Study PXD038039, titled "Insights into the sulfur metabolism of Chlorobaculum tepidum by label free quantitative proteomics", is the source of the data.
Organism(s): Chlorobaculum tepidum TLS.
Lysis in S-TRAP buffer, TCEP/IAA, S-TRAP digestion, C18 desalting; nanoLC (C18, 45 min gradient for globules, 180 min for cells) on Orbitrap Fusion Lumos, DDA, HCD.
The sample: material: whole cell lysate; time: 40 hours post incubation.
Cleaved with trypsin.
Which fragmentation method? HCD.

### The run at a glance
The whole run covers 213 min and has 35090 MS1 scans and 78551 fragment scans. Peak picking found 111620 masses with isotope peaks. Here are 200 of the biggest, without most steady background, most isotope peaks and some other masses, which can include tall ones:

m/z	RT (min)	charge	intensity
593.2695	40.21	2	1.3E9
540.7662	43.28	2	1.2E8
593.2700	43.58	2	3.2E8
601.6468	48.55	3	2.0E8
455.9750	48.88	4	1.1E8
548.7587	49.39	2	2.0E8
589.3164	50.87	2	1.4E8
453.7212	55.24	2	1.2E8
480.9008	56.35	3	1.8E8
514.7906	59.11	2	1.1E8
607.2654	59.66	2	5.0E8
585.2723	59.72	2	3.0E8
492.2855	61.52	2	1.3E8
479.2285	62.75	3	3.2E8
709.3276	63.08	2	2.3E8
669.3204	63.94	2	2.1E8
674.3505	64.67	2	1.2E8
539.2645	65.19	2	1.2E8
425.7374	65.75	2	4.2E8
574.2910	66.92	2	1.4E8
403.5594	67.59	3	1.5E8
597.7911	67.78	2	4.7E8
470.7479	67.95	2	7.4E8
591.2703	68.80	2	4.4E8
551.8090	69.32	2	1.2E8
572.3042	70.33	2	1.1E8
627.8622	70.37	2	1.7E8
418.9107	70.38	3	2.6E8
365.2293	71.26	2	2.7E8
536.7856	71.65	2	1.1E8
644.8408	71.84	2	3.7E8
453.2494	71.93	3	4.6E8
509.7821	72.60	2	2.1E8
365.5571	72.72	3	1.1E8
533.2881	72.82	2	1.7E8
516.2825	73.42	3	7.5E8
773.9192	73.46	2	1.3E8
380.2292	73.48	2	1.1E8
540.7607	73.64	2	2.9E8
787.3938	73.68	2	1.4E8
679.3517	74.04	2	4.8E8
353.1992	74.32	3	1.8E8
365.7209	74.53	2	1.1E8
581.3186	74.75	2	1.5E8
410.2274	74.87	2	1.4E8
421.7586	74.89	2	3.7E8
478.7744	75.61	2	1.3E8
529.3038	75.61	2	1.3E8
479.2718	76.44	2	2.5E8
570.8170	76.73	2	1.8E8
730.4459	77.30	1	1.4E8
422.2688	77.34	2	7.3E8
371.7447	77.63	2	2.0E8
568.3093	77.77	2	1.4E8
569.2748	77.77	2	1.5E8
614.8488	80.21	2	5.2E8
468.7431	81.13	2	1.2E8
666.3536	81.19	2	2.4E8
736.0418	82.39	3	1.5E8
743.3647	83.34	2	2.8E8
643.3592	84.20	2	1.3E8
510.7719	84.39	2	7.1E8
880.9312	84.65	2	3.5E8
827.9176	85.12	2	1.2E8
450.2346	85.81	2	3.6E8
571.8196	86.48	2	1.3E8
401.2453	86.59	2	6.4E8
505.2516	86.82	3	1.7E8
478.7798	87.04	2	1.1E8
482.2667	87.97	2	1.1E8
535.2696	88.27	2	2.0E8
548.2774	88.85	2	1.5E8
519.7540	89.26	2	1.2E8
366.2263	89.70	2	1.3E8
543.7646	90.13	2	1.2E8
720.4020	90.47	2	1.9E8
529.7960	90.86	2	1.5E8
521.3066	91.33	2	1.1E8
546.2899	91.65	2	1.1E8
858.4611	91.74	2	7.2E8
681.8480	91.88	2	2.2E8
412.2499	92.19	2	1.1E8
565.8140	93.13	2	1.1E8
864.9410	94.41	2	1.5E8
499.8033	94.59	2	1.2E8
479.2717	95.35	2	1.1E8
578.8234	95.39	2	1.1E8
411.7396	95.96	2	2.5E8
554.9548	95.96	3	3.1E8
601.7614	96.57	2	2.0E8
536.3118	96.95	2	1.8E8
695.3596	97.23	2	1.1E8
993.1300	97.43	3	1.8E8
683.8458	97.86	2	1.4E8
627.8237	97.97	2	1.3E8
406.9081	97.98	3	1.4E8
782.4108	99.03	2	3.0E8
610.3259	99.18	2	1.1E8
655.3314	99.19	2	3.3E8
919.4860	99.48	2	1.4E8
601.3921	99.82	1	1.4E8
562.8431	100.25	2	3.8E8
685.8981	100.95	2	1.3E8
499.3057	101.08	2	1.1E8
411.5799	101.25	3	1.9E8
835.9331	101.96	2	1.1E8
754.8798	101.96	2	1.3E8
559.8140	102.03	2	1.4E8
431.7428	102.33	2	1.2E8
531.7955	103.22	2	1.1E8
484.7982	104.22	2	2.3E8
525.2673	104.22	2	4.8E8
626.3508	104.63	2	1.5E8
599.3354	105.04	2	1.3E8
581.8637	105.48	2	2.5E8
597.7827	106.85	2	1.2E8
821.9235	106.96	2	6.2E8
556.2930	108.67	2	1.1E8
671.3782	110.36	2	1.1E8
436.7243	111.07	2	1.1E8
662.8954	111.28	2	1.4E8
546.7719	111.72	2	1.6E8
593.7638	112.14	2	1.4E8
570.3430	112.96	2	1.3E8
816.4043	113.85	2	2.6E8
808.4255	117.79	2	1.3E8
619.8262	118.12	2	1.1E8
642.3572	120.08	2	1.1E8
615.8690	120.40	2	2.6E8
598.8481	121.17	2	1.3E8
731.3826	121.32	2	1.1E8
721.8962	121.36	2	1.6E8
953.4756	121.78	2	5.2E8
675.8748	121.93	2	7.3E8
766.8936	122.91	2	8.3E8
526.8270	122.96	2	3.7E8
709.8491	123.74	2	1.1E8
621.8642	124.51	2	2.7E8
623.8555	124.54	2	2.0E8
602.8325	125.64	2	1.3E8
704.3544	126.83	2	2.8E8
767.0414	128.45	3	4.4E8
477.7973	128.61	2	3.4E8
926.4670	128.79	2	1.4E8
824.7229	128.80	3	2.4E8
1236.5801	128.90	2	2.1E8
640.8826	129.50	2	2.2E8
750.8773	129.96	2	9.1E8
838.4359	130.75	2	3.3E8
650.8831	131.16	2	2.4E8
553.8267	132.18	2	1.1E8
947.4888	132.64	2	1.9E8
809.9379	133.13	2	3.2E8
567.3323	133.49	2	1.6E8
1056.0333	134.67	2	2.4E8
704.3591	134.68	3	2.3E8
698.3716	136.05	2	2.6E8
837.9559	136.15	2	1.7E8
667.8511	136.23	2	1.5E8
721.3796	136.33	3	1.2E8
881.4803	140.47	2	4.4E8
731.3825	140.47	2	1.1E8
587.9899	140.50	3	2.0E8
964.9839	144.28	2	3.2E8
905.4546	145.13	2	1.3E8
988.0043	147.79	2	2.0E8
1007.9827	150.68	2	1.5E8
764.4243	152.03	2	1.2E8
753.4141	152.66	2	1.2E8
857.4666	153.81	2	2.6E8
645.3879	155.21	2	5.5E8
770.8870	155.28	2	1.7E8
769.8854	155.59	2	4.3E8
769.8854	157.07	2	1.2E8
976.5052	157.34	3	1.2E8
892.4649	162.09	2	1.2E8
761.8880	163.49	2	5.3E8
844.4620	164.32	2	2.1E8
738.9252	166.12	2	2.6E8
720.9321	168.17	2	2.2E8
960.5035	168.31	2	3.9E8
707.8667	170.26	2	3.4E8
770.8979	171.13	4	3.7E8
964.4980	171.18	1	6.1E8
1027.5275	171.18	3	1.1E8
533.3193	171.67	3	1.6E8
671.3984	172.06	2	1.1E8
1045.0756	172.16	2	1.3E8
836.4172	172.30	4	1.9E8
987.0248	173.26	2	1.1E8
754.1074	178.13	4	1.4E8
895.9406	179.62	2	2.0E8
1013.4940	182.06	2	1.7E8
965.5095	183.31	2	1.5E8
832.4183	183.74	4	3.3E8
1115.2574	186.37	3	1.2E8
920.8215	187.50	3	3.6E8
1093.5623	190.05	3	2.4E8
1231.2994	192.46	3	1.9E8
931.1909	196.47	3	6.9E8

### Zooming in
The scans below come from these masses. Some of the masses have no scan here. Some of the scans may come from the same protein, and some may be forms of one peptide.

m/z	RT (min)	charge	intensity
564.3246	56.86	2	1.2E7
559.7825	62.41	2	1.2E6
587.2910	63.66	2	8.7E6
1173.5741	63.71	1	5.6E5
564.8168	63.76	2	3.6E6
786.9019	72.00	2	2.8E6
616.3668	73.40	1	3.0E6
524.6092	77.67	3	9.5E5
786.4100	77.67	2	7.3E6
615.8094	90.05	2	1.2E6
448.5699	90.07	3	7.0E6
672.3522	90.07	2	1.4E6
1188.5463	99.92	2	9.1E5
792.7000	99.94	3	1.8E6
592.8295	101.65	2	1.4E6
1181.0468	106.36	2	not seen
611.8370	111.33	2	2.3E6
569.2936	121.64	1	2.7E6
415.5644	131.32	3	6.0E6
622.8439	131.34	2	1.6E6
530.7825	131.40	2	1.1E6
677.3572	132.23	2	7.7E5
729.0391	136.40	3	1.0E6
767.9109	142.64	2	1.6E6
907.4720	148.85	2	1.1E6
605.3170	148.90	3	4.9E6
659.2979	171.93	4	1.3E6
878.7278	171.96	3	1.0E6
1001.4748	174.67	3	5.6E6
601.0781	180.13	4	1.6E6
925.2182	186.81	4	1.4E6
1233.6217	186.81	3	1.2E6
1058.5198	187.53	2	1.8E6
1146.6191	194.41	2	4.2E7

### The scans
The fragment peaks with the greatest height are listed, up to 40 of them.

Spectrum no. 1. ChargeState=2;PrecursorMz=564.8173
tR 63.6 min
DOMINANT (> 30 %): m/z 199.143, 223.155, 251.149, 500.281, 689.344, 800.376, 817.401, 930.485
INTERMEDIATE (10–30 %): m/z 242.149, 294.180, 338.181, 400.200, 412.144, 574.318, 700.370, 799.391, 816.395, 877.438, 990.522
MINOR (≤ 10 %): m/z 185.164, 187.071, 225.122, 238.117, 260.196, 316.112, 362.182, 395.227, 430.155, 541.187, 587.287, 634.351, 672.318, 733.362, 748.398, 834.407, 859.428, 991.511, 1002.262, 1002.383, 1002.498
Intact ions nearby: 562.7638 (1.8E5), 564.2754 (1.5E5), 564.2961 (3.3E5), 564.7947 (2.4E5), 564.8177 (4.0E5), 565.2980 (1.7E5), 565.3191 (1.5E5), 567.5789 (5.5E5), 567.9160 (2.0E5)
Candidates:
* VVIQN[Deamidated]GQEIK - 0.99
Ion assignments:
ion	m/z
b2	199.143
int IQ	242.149
y2	260.196
y7-H2O(2+)	400.200
int N[Deamidated]GQE	430.155
y5	574.318
y6-NH3	672.318
y6	689.344
y7-H2O	799.391
y7-NH3	800.376
y7	817.401
y8	930.485

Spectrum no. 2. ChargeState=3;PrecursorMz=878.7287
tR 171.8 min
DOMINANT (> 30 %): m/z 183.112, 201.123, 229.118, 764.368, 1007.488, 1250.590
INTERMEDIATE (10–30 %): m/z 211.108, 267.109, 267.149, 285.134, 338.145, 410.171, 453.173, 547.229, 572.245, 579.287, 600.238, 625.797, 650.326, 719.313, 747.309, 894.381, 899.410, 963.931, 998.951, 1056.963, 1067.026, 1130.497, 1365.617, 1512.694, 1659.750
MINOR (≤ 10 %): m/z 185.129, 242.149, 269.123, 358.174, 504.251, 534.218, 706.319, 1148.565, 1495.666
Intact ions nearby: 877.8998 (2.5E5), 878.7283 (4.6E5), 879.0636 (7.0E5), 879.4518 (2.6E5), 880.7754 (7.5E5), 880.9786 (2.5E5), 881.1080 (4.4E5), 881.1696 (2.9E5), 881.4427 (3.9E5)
Candidates:
* EVFFDAEHFFDGWKDNAGFAER - 0.99
Ion assignments:
ion	m/z
a2	201.123
b2-H2O	211.108
b2	229.118
int EH	267.109
int HF	285.134
int AEH	338.145
b3-H2O	358.174
int FFD	410.171
int DAEH	453.173
y9(2+)	504.251
int HFFD	547.229
y5	579.287
y11(2+)	625.797
y6	650.326
y7	764.368
y17(2+)	998.951
y9	1007.488
b18(2+)	1056.963
b19(2+)	1130.497
y11	1250.590
y12	1365.617
y13-NH3	1495.666
y13	1512.694
y14	1659.750

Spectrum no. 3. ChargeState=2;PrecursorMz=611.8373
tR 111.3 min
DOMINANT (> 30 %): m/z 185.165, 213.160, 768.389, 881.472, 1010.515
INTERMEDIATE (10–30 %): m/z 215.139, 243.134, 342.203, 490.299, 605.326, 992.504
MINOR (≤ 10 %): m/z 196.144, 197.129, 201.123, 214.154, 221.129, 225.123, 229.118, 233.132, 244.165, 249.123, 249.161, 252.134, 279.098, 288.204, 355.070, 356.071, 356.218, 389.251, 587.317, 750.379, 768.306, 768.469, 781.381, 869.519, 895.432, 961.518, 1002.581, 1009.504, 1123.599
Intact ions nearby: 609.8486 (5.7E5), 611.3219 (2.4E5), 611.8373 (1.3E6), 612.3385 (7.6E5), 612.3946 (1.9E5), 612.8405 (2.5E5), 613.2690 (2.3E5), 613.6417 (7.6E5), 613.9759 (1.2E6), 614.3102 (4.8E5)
Candidates:
* VIELYDTTLR - 0.99
Ion assignments:
ion	m/z
a2	185.165
int TL-H2O	197.129
b2	213.160
int TL	215.139
int IE-H2O	225.123
int IE	243.134
int YD	279.098
y2	288.204
b3	342.203
int IEL	356.218
y3	389.251
y4	490.299
y5-H2O	587.317
y5	605.326
y6-H2O	750.379
y6	768.389
y7	881.472
y8-H2O	992.504
y8	1010.515
y9	1123.599

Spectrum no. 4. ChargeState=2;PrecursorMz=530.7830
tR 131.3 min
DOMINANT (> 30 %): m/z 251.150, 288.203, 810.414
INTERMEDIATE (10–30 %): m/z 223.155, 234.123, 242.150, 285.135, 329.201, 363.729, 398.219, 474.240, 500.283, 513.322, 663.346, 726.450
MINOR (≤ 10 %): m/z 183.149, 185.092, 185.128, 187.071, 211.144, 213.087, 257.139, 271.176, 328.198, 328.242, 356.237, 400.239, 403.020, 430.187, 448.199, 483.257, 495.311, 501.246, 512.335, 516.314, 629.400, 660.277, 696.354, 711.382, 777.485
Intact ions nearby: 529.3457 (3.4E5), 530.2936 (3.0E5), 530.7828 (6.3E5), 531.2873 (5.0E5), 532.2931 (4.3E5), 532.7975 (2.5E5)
Candidates:
* LHFYPDIR - 0.99
Ion assignments:
ion	m/z
int PD-CO	185.092
int PD	213.087
a2	223.155
b2	251.150
int HF-CO	257.139
y2-NH3	271.176
int HF	285.135
y2	288.203
b3	398.219
int HFY	448.199
y7(2+)	474.240
y4-NH3	483.257
y4	500.283
y5	663.346
y6	810.414

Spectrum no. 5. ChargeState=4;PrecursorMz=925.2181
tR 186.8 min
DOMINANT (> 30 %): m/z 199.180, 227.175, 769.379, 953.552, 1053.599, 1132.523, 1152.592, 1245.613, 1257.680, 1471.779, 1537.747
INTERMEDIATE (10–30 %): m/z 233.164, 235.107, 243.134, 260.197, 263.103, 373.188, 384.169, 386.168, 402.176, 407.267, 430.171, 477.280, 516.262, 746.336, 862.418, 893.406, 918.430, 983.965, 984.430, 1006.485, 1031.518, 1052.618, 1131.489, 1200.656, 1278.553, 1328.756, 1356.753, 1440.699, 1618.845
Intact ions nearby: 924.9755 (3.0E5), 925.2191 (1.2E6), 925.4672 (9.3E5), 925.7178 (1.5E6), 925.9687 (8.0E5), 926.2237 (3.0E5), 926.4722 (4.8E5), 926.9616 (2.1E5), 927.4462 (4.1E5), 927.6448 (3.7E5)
Candidates:
* LLIAERLDEFGVDFIEGGWPSSNPKDEEFFLK - 0.90
Ion assignments:
ion	m/z
a2	199.180
b2	227.175
int DF-CO	235.107
int IE	243.134
y2	260.197
int DF	263.103
int PSSN	386.168
y3	407.267
int EGGW	430.171
int PKDEEF	746.336
y13(2+)	769.379
y14(2+)	862.418
y17(2+)	983.965
b9	1053.599
y9	1152.592
b10	1200.656
b11	1257.680
a12	1328.756
b12	1356.753
y12	1440.699
b13	1471.779
y13	1537.747
b14	1618.845

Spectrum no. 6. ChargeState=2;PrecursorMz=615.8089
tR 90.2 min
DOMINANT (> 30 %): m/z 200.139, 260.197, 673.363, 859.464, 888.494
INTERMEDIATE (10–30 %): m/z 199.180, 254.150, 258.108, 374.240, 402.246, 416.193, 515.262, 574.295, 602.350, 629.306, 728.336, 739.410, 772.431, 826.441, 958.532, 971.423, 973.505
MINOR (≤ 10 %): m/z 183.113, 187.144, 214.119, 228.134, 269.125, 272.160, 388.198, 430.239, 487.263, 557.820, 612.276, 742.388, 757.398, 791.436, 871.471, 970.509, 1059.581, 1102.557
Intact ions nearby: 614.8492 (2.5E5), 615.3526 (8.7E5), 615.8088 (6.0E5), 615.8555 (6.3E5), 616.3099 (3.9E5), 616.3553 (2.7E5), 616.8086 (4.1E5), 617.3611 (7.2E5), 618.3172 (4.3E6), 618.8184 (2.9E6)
Candidates:
* GAEFSHVQDLK - 0.99
Ion assignments:
ion	m/z
b3	258.108
y2	260.197
y8(2+)	487.263
y5	602.350
b7	728.336
y6	739.410
y7	826.441
b9	971.423
y8	973.505
y9	1102.557

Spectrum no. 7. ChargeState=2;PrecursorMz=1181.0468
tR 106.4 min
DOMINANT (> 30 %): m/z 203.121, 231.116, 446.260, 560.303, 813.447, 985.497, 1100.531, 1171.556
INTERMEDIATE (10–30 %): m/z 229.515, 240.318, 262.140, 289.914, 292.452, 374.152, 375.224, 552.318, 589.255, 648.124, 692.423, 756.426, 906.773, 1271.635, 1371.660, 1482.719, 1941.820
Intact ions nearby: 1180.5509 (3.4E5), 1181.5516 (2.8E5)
Candidates:
* VMVGDETEQTVADGDGPVNALDK as its M+1 isotope - 0.95
Ion assignments:
ion	m/z
a2	203.121
b2	231.116
y2	262.140
y3	375.224
y4	446.260
y5	560.303
y7	756.426
y8	813.447
y10	985.497
y11	1100.531
y12	1171.556
y15-NH3	1482.719

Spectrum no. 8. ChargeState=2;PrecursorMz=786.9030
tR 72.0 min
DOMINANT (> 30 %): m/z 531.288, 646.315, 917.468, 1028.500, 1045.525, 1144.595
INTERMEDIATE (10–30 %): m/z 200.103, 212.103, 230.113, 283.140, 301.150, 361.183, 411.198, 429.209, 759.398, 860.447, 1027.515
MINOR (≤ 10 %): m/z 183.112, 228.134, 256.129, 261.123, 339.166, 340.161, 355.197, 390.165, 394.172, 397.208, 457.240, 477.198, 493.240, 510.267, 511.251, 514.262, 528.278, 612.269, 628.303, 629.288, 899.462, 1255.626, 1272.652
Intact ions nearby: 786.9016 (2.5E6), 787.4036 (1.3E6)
Candidates:
* AGATQVQGTIN[Deamidated]GIGER - 0.99
Ion assignments:
ion	m/z
b3	200.103
int TQ-H2O	212.103
int QV	228.134
int TQ	230.113
b4-H2O	283.140
b4	301.150
y3	361.183
b5-H2O	411.198
b5	429.209
y4-NH3	457.240
b6-H2O	510.267
b6-NH3	511.251
y5-NH3	514.262
b6	528.278
y5	531.288
y6-H2O	628.303
y6-NH3	629.288
y6	646.315
y7	759.398
y8	860.447
y9-H2O	899.462
y9	917.468
y10-H2O	1027.515
y10-NH3	1028.500
y10	1045.525
y11	1144.595
y12-NH3	1255.626
y12	1272.652

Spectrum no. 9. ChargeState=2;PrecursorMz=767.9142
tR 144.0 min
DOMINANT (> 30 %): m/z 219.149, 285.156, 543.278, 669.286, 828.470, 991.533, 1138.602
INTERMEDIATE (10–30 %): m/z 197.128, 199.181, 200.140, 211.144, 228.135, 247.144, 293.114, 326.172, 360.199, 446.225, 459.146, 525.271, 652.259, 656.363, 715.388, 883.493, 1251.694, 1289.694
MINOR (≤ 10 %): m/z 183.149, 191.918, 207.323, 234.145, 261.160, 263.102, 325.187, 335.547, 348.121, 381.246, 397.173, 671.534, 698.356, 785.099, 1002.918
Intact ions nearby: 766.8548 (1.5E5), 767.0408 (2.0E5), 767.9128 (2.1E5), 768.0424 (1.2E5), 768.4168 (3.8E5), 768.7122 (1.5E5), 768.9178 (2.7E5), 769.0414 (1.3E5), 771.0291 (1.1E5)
Candidates:
* FVYEILNLPPDSK - 0.99
Ion assignments:
ion	m/z
a2	219.149
y2	234.145
b2	247.144
int NLP	325.187
int PPDS	397.173
y4	446.225
y5-H2O	525.271
y5	543.278
y6	656.363
y8	883.493
Looks chimeric with: AVNLFYLNQLGQR/2 at m/z 768.42, with b3 285.156, y3 360.199, y6 715.388, y7 828.470, y8 991.533, y9 1138.602, y10 1251.694

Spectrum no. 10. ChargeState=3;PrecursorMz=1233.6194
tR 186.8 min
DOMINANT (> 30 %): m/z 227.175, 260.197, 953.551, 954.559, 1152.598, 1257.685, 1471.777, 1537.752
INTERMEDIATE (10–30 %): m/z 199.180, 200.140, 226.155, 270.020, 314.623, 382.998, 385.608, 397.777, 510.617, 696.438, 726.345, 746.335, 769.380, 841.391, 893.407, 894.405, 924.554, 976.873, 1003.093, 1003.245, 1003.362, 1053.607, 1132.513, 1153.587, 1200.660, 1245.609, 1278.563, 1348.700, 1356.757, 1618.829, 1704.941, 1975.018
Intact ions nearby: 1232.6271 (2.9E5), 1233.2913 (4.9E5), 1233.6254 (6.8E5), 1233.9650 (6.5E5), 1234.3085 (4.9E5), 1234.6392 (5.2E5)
Candidates:
* LLIAERLDEFGVDFIEGGWPSSNPKDEEFFLK as its M+1 isotope - 0.90
Ion assignments:
ion	m/z
a2	199.180
int PK	226.155
b2	227.175
y2	260.197
b6	696.438
int PKDEEF	746.335
y13(2+)	769.380
b8	924.554
y9	1152.598
b10	1200.660
b11	1257.685
b12	1356.757
b13	1471.777
y13	1537.752
b18	1975.018

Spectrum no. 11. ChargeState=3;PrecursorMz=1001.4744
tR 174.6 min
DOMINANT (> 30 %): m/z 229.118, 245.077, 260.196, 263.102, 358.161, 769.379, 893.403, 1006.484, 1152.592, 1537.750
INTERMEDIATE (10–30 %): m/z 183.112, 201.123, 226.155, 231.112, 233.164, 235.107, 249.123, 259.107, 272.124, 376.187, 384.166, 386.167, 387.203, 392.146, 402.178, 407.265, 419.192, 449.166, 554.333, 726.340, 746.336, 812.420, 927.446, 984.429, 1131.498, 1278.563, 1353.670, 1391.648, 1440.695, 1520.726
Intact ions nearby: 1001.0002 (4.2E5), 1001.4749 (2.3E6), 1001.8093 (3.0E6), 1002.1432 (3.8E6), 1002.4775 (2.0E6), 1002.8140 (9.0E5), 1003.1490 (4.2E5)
Compared with scan 5, the neutral mass is about 695.44 Da lighter. Recurring here: scan 5's y2, y3, y9, y12, y13 and y13(2+). Moved by the same mass: scan 5's b9 to 358.161 (b3 here).
Candidates:
* LDEFGVDFIEGGWPSSNPKDEEFFLK - 0.90
Ion assignments:
ion	m/z
a2	201.123
int PK	226.155
b2	229.118
int DF-CO	235.107
int DE	245.077
y2	260.196
int DF	263.102
int GVD	272.124
b3	358.161
int DFI	376.187
int PSSN	386.167
int DEF	392.146
y3	407.265
int FGVD	419.192
int DEFG	449.166
y4	554.333
int PKDEEF	746.336
y13(2+)	769.379
y6	812.420
y7	927.446
y9	1152.592
y11	1353.670
y12	1440.695
y13-NH3	1520.726
y13	1537.750

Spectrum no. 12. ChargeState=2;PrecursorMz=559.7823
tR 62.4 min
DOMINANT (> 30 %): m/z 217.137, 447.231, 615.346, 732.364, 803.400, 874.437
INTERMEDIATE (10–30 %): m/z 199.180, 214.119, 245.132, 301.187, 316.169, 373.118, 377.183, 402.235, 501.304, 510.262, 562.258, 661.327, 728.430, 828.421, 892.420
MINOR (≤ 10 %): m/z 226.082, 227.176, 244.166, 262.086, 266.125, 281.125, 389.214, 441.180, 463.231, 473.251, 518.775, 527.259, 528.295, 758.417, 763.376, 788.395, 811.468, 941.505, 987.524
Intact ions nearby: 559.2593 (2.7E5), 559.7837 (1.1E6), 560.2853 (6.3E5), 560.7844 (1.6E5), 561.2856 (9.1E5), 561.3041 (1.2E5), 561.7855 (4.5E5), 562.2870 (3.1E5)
Candidates:
* MIAAAVDGGASR - 0.99
Ion assignments:
ion	m/z
int AAA	214.119
a2	217.137
b2	245.132
b3	316.169
y5	447.231
y6	562.258
y7	661.327
y8	732.364
y9	803.400
y10	874.437
y11	987.524

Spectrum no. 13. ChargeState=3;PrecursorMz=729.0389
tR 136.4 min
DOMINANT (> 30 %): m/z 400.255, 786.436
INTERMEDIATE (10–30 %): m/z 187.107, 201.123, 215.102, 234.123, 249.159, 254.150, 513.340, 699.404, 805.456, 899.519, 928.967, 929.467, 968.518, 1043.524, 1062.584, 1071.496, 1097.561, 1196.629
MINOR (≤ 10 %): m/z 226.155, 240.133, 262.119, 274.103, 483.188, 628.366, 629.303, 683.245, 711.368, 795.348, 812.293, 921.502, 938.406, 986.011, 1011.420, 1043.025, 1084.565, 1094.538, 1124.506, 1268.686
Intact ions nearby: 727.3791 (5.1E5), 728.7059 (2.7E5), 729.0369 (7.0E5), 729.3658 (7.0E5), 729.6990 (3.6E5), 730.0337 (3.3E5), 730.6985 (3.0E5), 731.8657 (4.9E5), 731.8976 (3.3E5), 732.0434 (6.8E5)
Candidates: not identified

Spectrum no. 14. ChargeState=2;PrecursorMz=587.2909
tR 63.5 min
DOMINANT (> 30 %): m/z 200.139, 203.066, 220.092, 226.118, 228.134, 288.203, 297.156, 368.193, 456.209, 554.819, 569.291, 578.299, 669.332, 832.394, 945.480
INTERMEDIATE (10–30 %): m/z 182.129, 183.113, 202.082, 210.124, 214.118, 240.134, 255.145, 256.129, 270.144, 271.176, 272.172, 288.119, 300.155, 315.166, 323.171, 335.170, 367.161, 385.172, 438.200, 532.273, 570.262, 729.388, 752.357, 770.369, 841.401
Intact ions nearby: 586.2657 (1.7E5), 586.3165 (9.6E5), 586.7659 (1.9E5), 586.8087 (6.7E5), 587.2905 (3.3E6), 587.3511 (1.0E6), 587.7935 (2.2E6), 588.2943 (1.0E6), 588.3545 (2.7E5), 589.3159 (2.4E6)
Candidates:
* AAATAPASEALNS - 0.90
Ion assignments:
ion	m/z
y2-H2O	202.082
y2-NH3	203.066
b3	214.118
y2	220.092
int APA	240.134
int PAS	256.129
int TAP	270.144
int ASE	288.119
b4-H2O	297.156
b4	315.166
b5-H2O	368.193
int PASE	385.172
int PASEA	456.209
int PASEAL	569.291
b9-H2O	752.357
b9	770.369
b10	841.401

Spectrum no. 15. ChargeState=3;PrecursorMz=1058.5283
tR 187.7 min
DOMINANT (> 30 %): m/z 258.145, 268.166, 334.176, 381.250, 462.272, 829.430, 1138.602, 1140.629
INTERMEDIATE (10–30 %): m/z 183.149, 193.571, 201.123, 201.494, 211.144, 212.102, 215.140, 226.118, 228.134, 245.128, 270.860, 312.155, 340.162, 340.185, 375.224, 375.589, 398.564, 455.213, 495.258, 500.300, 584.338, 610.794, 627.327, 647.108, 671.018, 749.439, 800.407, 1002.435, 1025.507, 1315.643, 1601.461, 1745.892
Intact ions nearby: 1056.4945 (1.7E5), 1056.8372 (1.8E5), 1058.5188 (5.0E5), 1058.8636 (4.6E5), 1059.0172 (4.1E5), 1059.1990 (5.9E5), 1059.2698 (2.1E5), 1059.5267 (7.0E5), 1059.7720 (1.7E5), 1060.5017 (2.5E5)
Candidates: no reliable match

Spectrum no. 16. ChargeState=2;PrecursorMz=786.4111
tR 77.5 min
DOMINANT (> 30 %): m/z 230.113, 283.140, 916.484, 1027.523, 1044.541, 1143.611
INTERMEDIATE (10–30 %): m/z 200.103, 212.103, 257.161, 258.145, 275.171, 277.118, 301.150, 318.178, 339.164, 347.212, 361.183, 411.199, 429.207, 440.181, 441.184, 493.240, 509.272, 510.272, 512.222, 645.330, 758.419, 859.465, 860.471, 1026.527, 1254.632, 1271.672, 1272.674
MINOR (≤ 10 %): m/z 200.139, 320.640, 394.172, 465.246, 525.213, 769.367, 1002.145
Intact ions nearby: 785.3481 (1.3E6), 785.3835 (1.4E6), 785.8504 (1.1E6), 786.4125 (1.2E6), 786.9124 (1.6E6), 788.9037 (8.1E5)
Compared with scan 8, the neutral mass is about 0.98 Da lighter. The peaks in common include scan 8's b3, b4, b5 and y3. Shifted by that mass: that scan's y6 to 645.330, y7 to 758.419, y8 to 859.465, y9 to 916.484, y10 to 1044.541.
Candidates:
* AGATQVQGTINGIGER - 0.99
Ion assignments:
ion	m/z
b3	200.103
int TQ-H2O	212.103
int TQ	230.113
b4-H2O	283.140
b4	301.150
y3	361.183
b5-H2O	411.199
b5	429.207
b6-H2O	510.272
y6	645.330
y7	758.419
y8	859.465
y8 isotope	860.471
y9	916.484
y10-H2O	1026.527
y10-NH3	1027.523
y10	1044.541
y11	1143.611
y12-NH3	1254.632
y12	1271.672
y12 isotope	1272.674

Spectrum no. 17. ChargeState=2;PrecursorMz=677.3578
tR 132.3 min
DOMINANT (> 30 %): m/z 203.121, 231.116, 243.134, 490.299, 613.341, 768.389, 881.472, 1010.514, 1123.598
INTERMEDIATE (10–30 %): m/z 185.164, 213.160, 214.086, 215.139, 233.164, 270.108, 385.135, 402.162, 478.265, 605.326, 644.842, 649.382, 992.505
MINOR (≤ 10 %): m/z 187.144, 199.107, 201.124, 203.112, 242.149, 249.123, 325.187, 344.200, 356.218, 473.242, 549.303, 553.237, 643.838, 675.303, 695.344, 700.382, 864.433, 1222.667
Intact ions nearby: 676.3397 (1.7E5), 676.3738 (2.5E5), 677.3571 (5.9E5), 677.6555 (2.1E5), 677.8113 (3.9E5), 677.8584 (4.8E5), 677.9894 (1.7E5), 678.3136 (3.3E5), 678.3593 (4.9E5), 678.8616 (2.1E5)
Relative to scan 3, this peptide measures about 131.04 Da heavier. Recurring here: scan 3's y4, y5, y6, y7, y8 and y9. Moved by the same mass: that scan's b2 to 344.200 (b3 here), b3 to 473.242 (b4 here).
Candidates:
* MVIELYDTTLR - 0.99
Ion assignments:
ion	m/z
int VI-CO	185.164
int TL-CO	187.144
a2	203.121
int VI	213.160
int TL	215.139
b2	231.116
int IE	243.134
b3	344.200
int IEL	356.218
b4	473.242
y4	490.299
y5	605.326
y6	768.389
y7	881.472
y8-H2O	992.505
y8	1010.514
y9	1123.598
y10	1222.667

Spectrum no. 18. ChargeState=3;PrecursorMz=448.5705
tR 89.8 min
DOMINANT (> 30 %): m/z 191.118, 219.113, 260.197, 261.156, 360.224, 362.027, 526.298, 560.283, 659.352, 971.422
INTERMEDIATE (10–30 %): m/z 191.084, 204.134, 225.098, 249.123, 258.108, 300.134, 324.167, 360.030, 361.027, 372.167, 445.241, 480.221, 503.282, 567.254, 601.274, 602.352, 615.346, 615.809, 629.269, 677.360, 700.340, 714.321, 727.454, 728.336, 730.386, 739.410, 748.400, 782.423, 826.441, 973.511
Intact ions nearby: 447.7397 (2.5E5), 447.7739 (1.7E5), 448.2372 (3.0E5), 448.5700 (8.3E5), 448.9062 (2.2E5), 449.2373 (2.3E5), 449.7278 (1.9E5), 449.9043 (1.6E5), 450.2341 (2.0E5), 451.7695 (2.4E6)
Relative to scan 6, this peptide measures about 113.09 Da heavier. The two peak together, so the shorter may have broken off the longer in the ion source. Shared peaks include that scan's y2, y5, y6, y7 and y8.
Candidates:
* LGAEFSHVQDLK - 0.99
Ion assignments:
ion	m/z
int GAE	258.108
y2	260.197
int SHV	324.167
int FSH	372.167
int HVQD	480.221
y4	503.282
y5	602.352
y11(2+)	615.809
y6	739.410
y7	826.441
y8	973.511

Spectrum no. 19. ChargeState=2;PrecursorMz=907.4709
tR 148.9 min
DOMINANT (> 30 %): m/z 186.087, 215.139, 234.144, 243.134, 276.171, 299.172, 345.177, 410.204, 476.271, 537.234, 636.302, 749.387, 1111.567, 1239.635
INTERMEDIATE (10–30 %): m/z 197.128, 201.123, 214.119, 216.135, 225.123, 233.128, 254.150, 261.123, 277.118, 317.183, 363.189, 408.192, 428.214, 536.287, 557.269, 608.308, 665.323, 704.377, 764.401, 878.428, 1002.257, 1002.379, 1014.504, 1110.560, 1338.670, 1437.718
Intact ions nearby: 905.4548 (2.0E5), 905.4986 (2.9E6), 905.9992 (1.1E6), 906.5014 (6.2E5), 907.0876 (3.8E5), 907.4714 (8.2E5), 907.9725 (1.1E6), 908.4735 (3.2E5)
Candidates:
* ELGQFKPYFEVLESK - 0.99
Ion assignments:
ion	m/z
int GQ	186.087
a2	215.139
y2-H2O	216.135
b2-H2O	225.123
int PY-CO	233.128
y2	234.144
b2	243.134
int PY	261.123
int FK	276.171
int FE	277.118
int LGQ	299.172
y3-H2O	345.177
y3	363.189
int PYF	408.192
b4-H2O	410.204
b4	428.214
y4	476.271
int FKPY	536.287
int PYFE	537.234
b5-H2O	557.269
int PYFEV	636.302
y6	704.377
y12-NH3(2+)	749.387
y8	1014.504
b9	1110.560
y9	1111.567
b11	1338.670

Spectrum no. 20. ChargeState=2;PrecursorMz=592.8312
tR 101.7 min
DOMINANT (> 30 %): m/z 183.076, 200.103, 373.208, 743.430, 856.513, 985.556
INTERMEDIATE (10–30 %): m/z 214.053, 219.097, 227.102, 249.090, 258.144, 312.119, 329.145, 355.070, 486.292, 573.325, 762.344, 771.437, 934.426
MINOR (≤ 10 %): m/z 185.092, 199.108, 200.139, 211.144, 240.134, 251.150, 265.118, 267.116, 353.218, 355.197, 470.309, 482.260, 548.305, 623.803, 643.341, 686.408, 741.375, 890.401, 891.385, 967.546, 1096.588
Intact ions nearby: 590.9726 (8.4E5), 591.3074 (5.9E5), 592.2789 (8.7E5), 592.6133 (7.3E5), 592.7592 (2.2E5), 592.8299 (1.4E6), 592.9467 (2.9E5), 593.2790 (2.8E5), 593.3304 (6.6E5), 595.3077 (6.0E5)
Candidates:
* AQELGISLPEK - 0.99
Ion assignments:
ion	m/z
b2-NH3	183.076
int PE-CO	199.108
b2	200.103
int LP	211.144
int PE	227.102
y2-H2O	258.144
b3-NH3	312.119
b3	329.145
y3-H2O	355.197
y3	373.208
y4	486.292
y10-H2O(2+)	548.305
y5	573.325
y6	686.408
y7	743.430
y8	856.513
y9-H2O	967.546
y9	985.556
y10-NH3	1096.588

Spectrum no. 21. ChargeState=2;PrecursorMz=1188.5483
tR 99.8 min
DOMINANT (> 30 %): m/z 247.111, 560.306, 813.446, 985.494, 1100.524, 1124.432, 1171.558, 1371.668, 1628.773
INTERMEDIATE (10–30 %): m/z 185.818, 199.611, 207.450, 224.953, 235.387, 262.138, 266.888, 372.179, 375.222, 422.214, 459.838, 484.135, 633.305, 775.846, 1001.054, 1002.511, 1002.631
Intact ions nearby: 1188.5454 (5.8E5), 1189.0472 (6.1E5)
Candidates:
* VM[Oxidation]VGDETEQTVADGDGPVNALDK - 0.90
Ion assignments:
ion	m/z
b2	247.111
y2	262.138
y3	375.222
y5	560.306
y8	813.446
y10	985.494
y11	1100.524
y12	1171.558
y14	1371.668
y16	1628.773

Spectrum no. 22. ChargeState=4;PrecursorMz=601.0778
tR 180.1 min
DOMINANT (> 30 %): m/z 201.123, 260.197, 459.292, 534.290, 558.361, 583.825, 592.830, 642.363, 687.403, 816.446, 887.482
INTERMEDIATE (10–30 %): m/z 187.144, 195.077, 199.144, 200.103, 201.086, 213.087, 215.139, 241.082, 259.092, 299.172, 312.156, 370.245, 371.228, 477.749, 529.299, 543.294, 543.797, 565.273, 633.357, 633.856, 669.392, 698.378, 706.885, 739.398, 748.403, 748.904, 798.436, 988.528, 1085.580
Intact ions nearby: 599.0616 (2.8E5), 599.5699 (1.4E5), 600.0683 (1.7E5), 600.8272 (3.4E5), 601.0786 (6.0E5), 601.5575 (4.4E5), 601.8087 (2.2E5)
Candidates: none found
Seems to contain ions of: QKKEELESIVVETAEEVAQLK/4 at m/z 600.83, with y2 260.197, y4 459.292, y5 558.361, y6 687.403, y7 816.446, y8 887.482, y9 988.528, b9 1085.580

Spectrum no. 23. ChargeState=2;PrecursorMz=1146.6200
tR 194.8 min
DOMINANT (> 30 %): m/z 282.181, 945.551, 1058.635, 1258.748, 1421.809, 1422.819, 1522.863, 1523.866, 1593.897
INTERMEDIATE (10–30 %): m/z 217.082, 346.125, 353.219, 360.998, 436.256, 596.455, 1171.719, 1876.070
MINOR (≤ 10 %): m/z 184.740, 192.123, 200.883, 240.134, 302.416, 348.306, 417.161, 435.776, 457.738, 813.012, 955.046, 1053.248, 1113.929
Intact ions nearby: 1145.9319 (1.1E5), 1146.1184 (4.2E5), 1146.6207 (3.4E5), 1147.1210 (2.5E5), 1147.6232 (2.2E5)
Candidates: no confident match
Seems to contain ions of: TDEAPALATYSLLPIIQAFTR/2 at m/z 1146.12, with b2 217.082, b3 346.125, b4 417.161, y8 945.551, y9 1058.635, y10 1171.719, y11 1258.748, y12 1421.809, y13 1522.863, y14 1593.897

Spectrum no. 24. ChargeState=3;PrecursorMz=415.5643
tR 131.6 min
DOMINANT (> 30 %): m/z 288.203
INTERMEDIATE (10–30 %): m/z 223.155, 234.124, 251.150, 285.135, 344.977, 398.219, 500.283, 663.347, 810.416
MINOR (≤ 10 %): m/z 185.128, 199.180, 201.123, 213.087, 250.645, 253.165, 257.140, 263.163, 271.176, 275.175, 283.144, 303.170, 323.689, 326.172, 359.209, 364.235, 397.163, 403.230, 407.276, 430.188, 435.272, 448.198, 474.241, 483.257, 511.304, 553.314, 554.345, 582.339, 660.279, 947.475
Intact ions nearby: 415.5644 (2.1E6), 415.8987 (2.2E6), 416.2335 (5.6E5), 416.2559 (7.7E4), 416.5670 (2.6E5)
Relative to scan 4, the neutral mass is about 184.12 Da heavier. Shared peaks include that scan's y2, y4, y5, y6 and y7(2+). Shifted by that mass: scan 4's b2 to 435.272 (b4 here), b3 to 582.339 (b5 here).
Candidates:
* ALLHFYPDIR - 0.99
Ion assignments:
ion	m/z
b2	185.128
int PD	213.087
int LH-CO	223.155
y4(2+)	250.645
int LH	251.150
int HF-CO	257.140
y2-NH3	271.176
int HF	285.135
y2	288.203
int PDI	326.172
int LLH	364.235
int LHF	398.219
y3	403.230
a4	407.276
b4	435.272
int HFY	448.198
y7(2+)	474.241
y4-NH3	483.257
y4	500.283
int LLHF	511.304
a5	554.345
b5	582.339
y5	663.347
y6	810.416
y7	947.475

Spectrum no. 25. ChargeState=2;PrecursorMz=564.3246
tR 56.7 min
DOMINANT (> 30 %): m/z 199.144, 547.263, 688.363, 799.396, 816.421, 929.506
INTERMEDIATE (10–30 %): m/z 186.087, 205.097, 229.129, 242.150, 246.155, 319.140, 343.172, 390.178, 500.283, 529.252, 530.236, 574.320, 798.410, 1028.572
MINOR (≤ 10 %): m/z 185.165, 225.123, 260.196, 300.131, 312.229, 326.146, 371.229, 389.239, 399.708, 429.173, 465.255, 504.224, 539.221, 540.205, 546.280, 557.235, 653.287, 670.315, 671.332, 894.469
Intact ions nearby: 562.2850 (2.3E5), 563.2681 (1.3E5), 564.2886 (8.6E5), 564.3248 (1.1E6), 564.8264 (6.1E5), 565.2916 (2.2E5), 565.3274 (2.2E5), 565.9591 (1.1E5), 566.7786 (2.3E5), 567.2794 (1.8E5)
Against scan 1, the neutral mass is about 0.99 Da lighter. Shared peaks include that scan's b2, y2 and y5. Shifted by that mass: that scan's y6 to 688.363, y7 to 816.421, y8 to 929.506.
Candidates:
* VVIQNGQEIK - 0.99
Ion assignments:
ion	m/z
int GQ	186.087
b2	199.144
int IQ	242.150
y2	260.196
int QNG	300.131
b3	312.229
y3-H2O	371.229
y3	389.239
y7-H2O(2+)	399.708
int NGQE	429.173
y8(2+)	465.255
y5	574.320
y6-NH3	671.332
y6	688.363
y7-H2O	798.410
y7-NH3	799.396
y7	816.421
y8	929.506
y9	1028.572

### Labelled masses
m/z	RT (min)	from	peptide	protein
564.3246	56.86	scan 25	VVIQNGQEIK	leuA-1
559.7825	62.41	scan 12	MIAAAVDGGASR	leuA-1
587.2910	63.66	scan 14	AAATAPASEALNS	leuA-1
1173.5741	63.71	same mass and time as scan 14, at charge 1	AAATAPASEALNS	leuA-1
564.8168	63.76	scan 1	VVIQN[Deamidated]GQEIK	leuA-1
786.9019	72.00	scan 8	AGATQVQGTIN[Deamidated]GIGER	leuA-1
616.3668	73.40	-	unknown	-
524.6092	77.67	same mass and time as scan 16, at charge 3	AGATQVQGTINGIGER	leuA-1
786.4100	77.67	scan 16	AGATQVQGTINGIGER	leuA-1
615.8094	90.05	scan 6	GAEFSHVQDLK	leuA-1
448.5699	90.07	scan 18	LGAEFSHVQDLK	leuA-1
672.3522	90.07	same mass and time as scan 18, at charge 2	LGAEFSHVQDLK	leuA-1
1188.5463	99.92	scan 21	VM[Oxidation]VGDETEQTVADGDGPVNALDK	leuA-1
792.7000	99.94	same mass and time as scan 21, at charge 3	VM[Oxidation]VGDETEQTVADGDGPVNALDK	leuA-1
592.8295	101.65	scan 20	AQELGISLPEK	leuA-1
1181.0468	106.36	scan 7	VMVGDETEQTVADGDGPVNALDK as its M+1 isotope	leuA-1
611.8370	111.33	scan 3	VIELYDTTLR	leuA-1
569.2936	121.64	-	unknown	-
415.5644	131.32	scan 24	ALLHFYPDIR	leuA-1
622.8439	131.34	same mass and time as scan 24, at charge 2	ALLHFYPDIR	leuA-1
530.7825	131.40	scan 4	LHFYPDIR	leuA-1
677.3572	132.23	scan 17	MVIELYDTTLR	leuA-1
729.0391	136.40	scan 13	unknown	-
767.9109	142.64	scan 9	FVYEILNLPPDSK	leuA-1
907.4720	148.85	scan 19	ELGQFKPYFEVLESK	leuA-1
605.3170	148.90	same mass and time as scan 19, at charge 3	ELGQFKPYFEVLESK	leuA-1
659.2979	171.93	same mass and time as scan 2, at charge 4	EVFFDAEHFFDGWKDNAGFAER	leuA-1
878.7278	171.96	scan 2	EVFFDAEHFFDGWKDNAGFAER	leuA-1
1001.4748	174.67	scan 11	LDEFGVDFIEGGWPSSNPKDEEFFLK	leuA-1
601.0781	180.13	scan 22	unknown	-
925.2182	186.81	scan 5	LLIAERLDEFGVDFIEGGWPSSNPKDEEFFLK	leuA-1
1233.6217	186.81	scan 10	LLIAERLDEFGVDFIEGGWPSSNPKDEEFFLK as its M+1 isotope	leuA-1
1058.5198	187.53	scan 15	unknown	-
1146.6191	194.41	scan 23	unknown	-

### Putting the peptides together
- Scans 1, 2, 3, 4, 5, 6, 7, 8, 9, 10, 11, 12, 14, 16, 17, 18, 19, 20, 21, 24 and 25: 17 peptides of Citramalate synthase (leuA-1, Q8KES0). These scans cover residues 1-11, 27-58, 138-171, 222-237, 254-265, 273-285, 341-351, 386-410, 419-441, 446-455 and 522-534 of its 534 residues.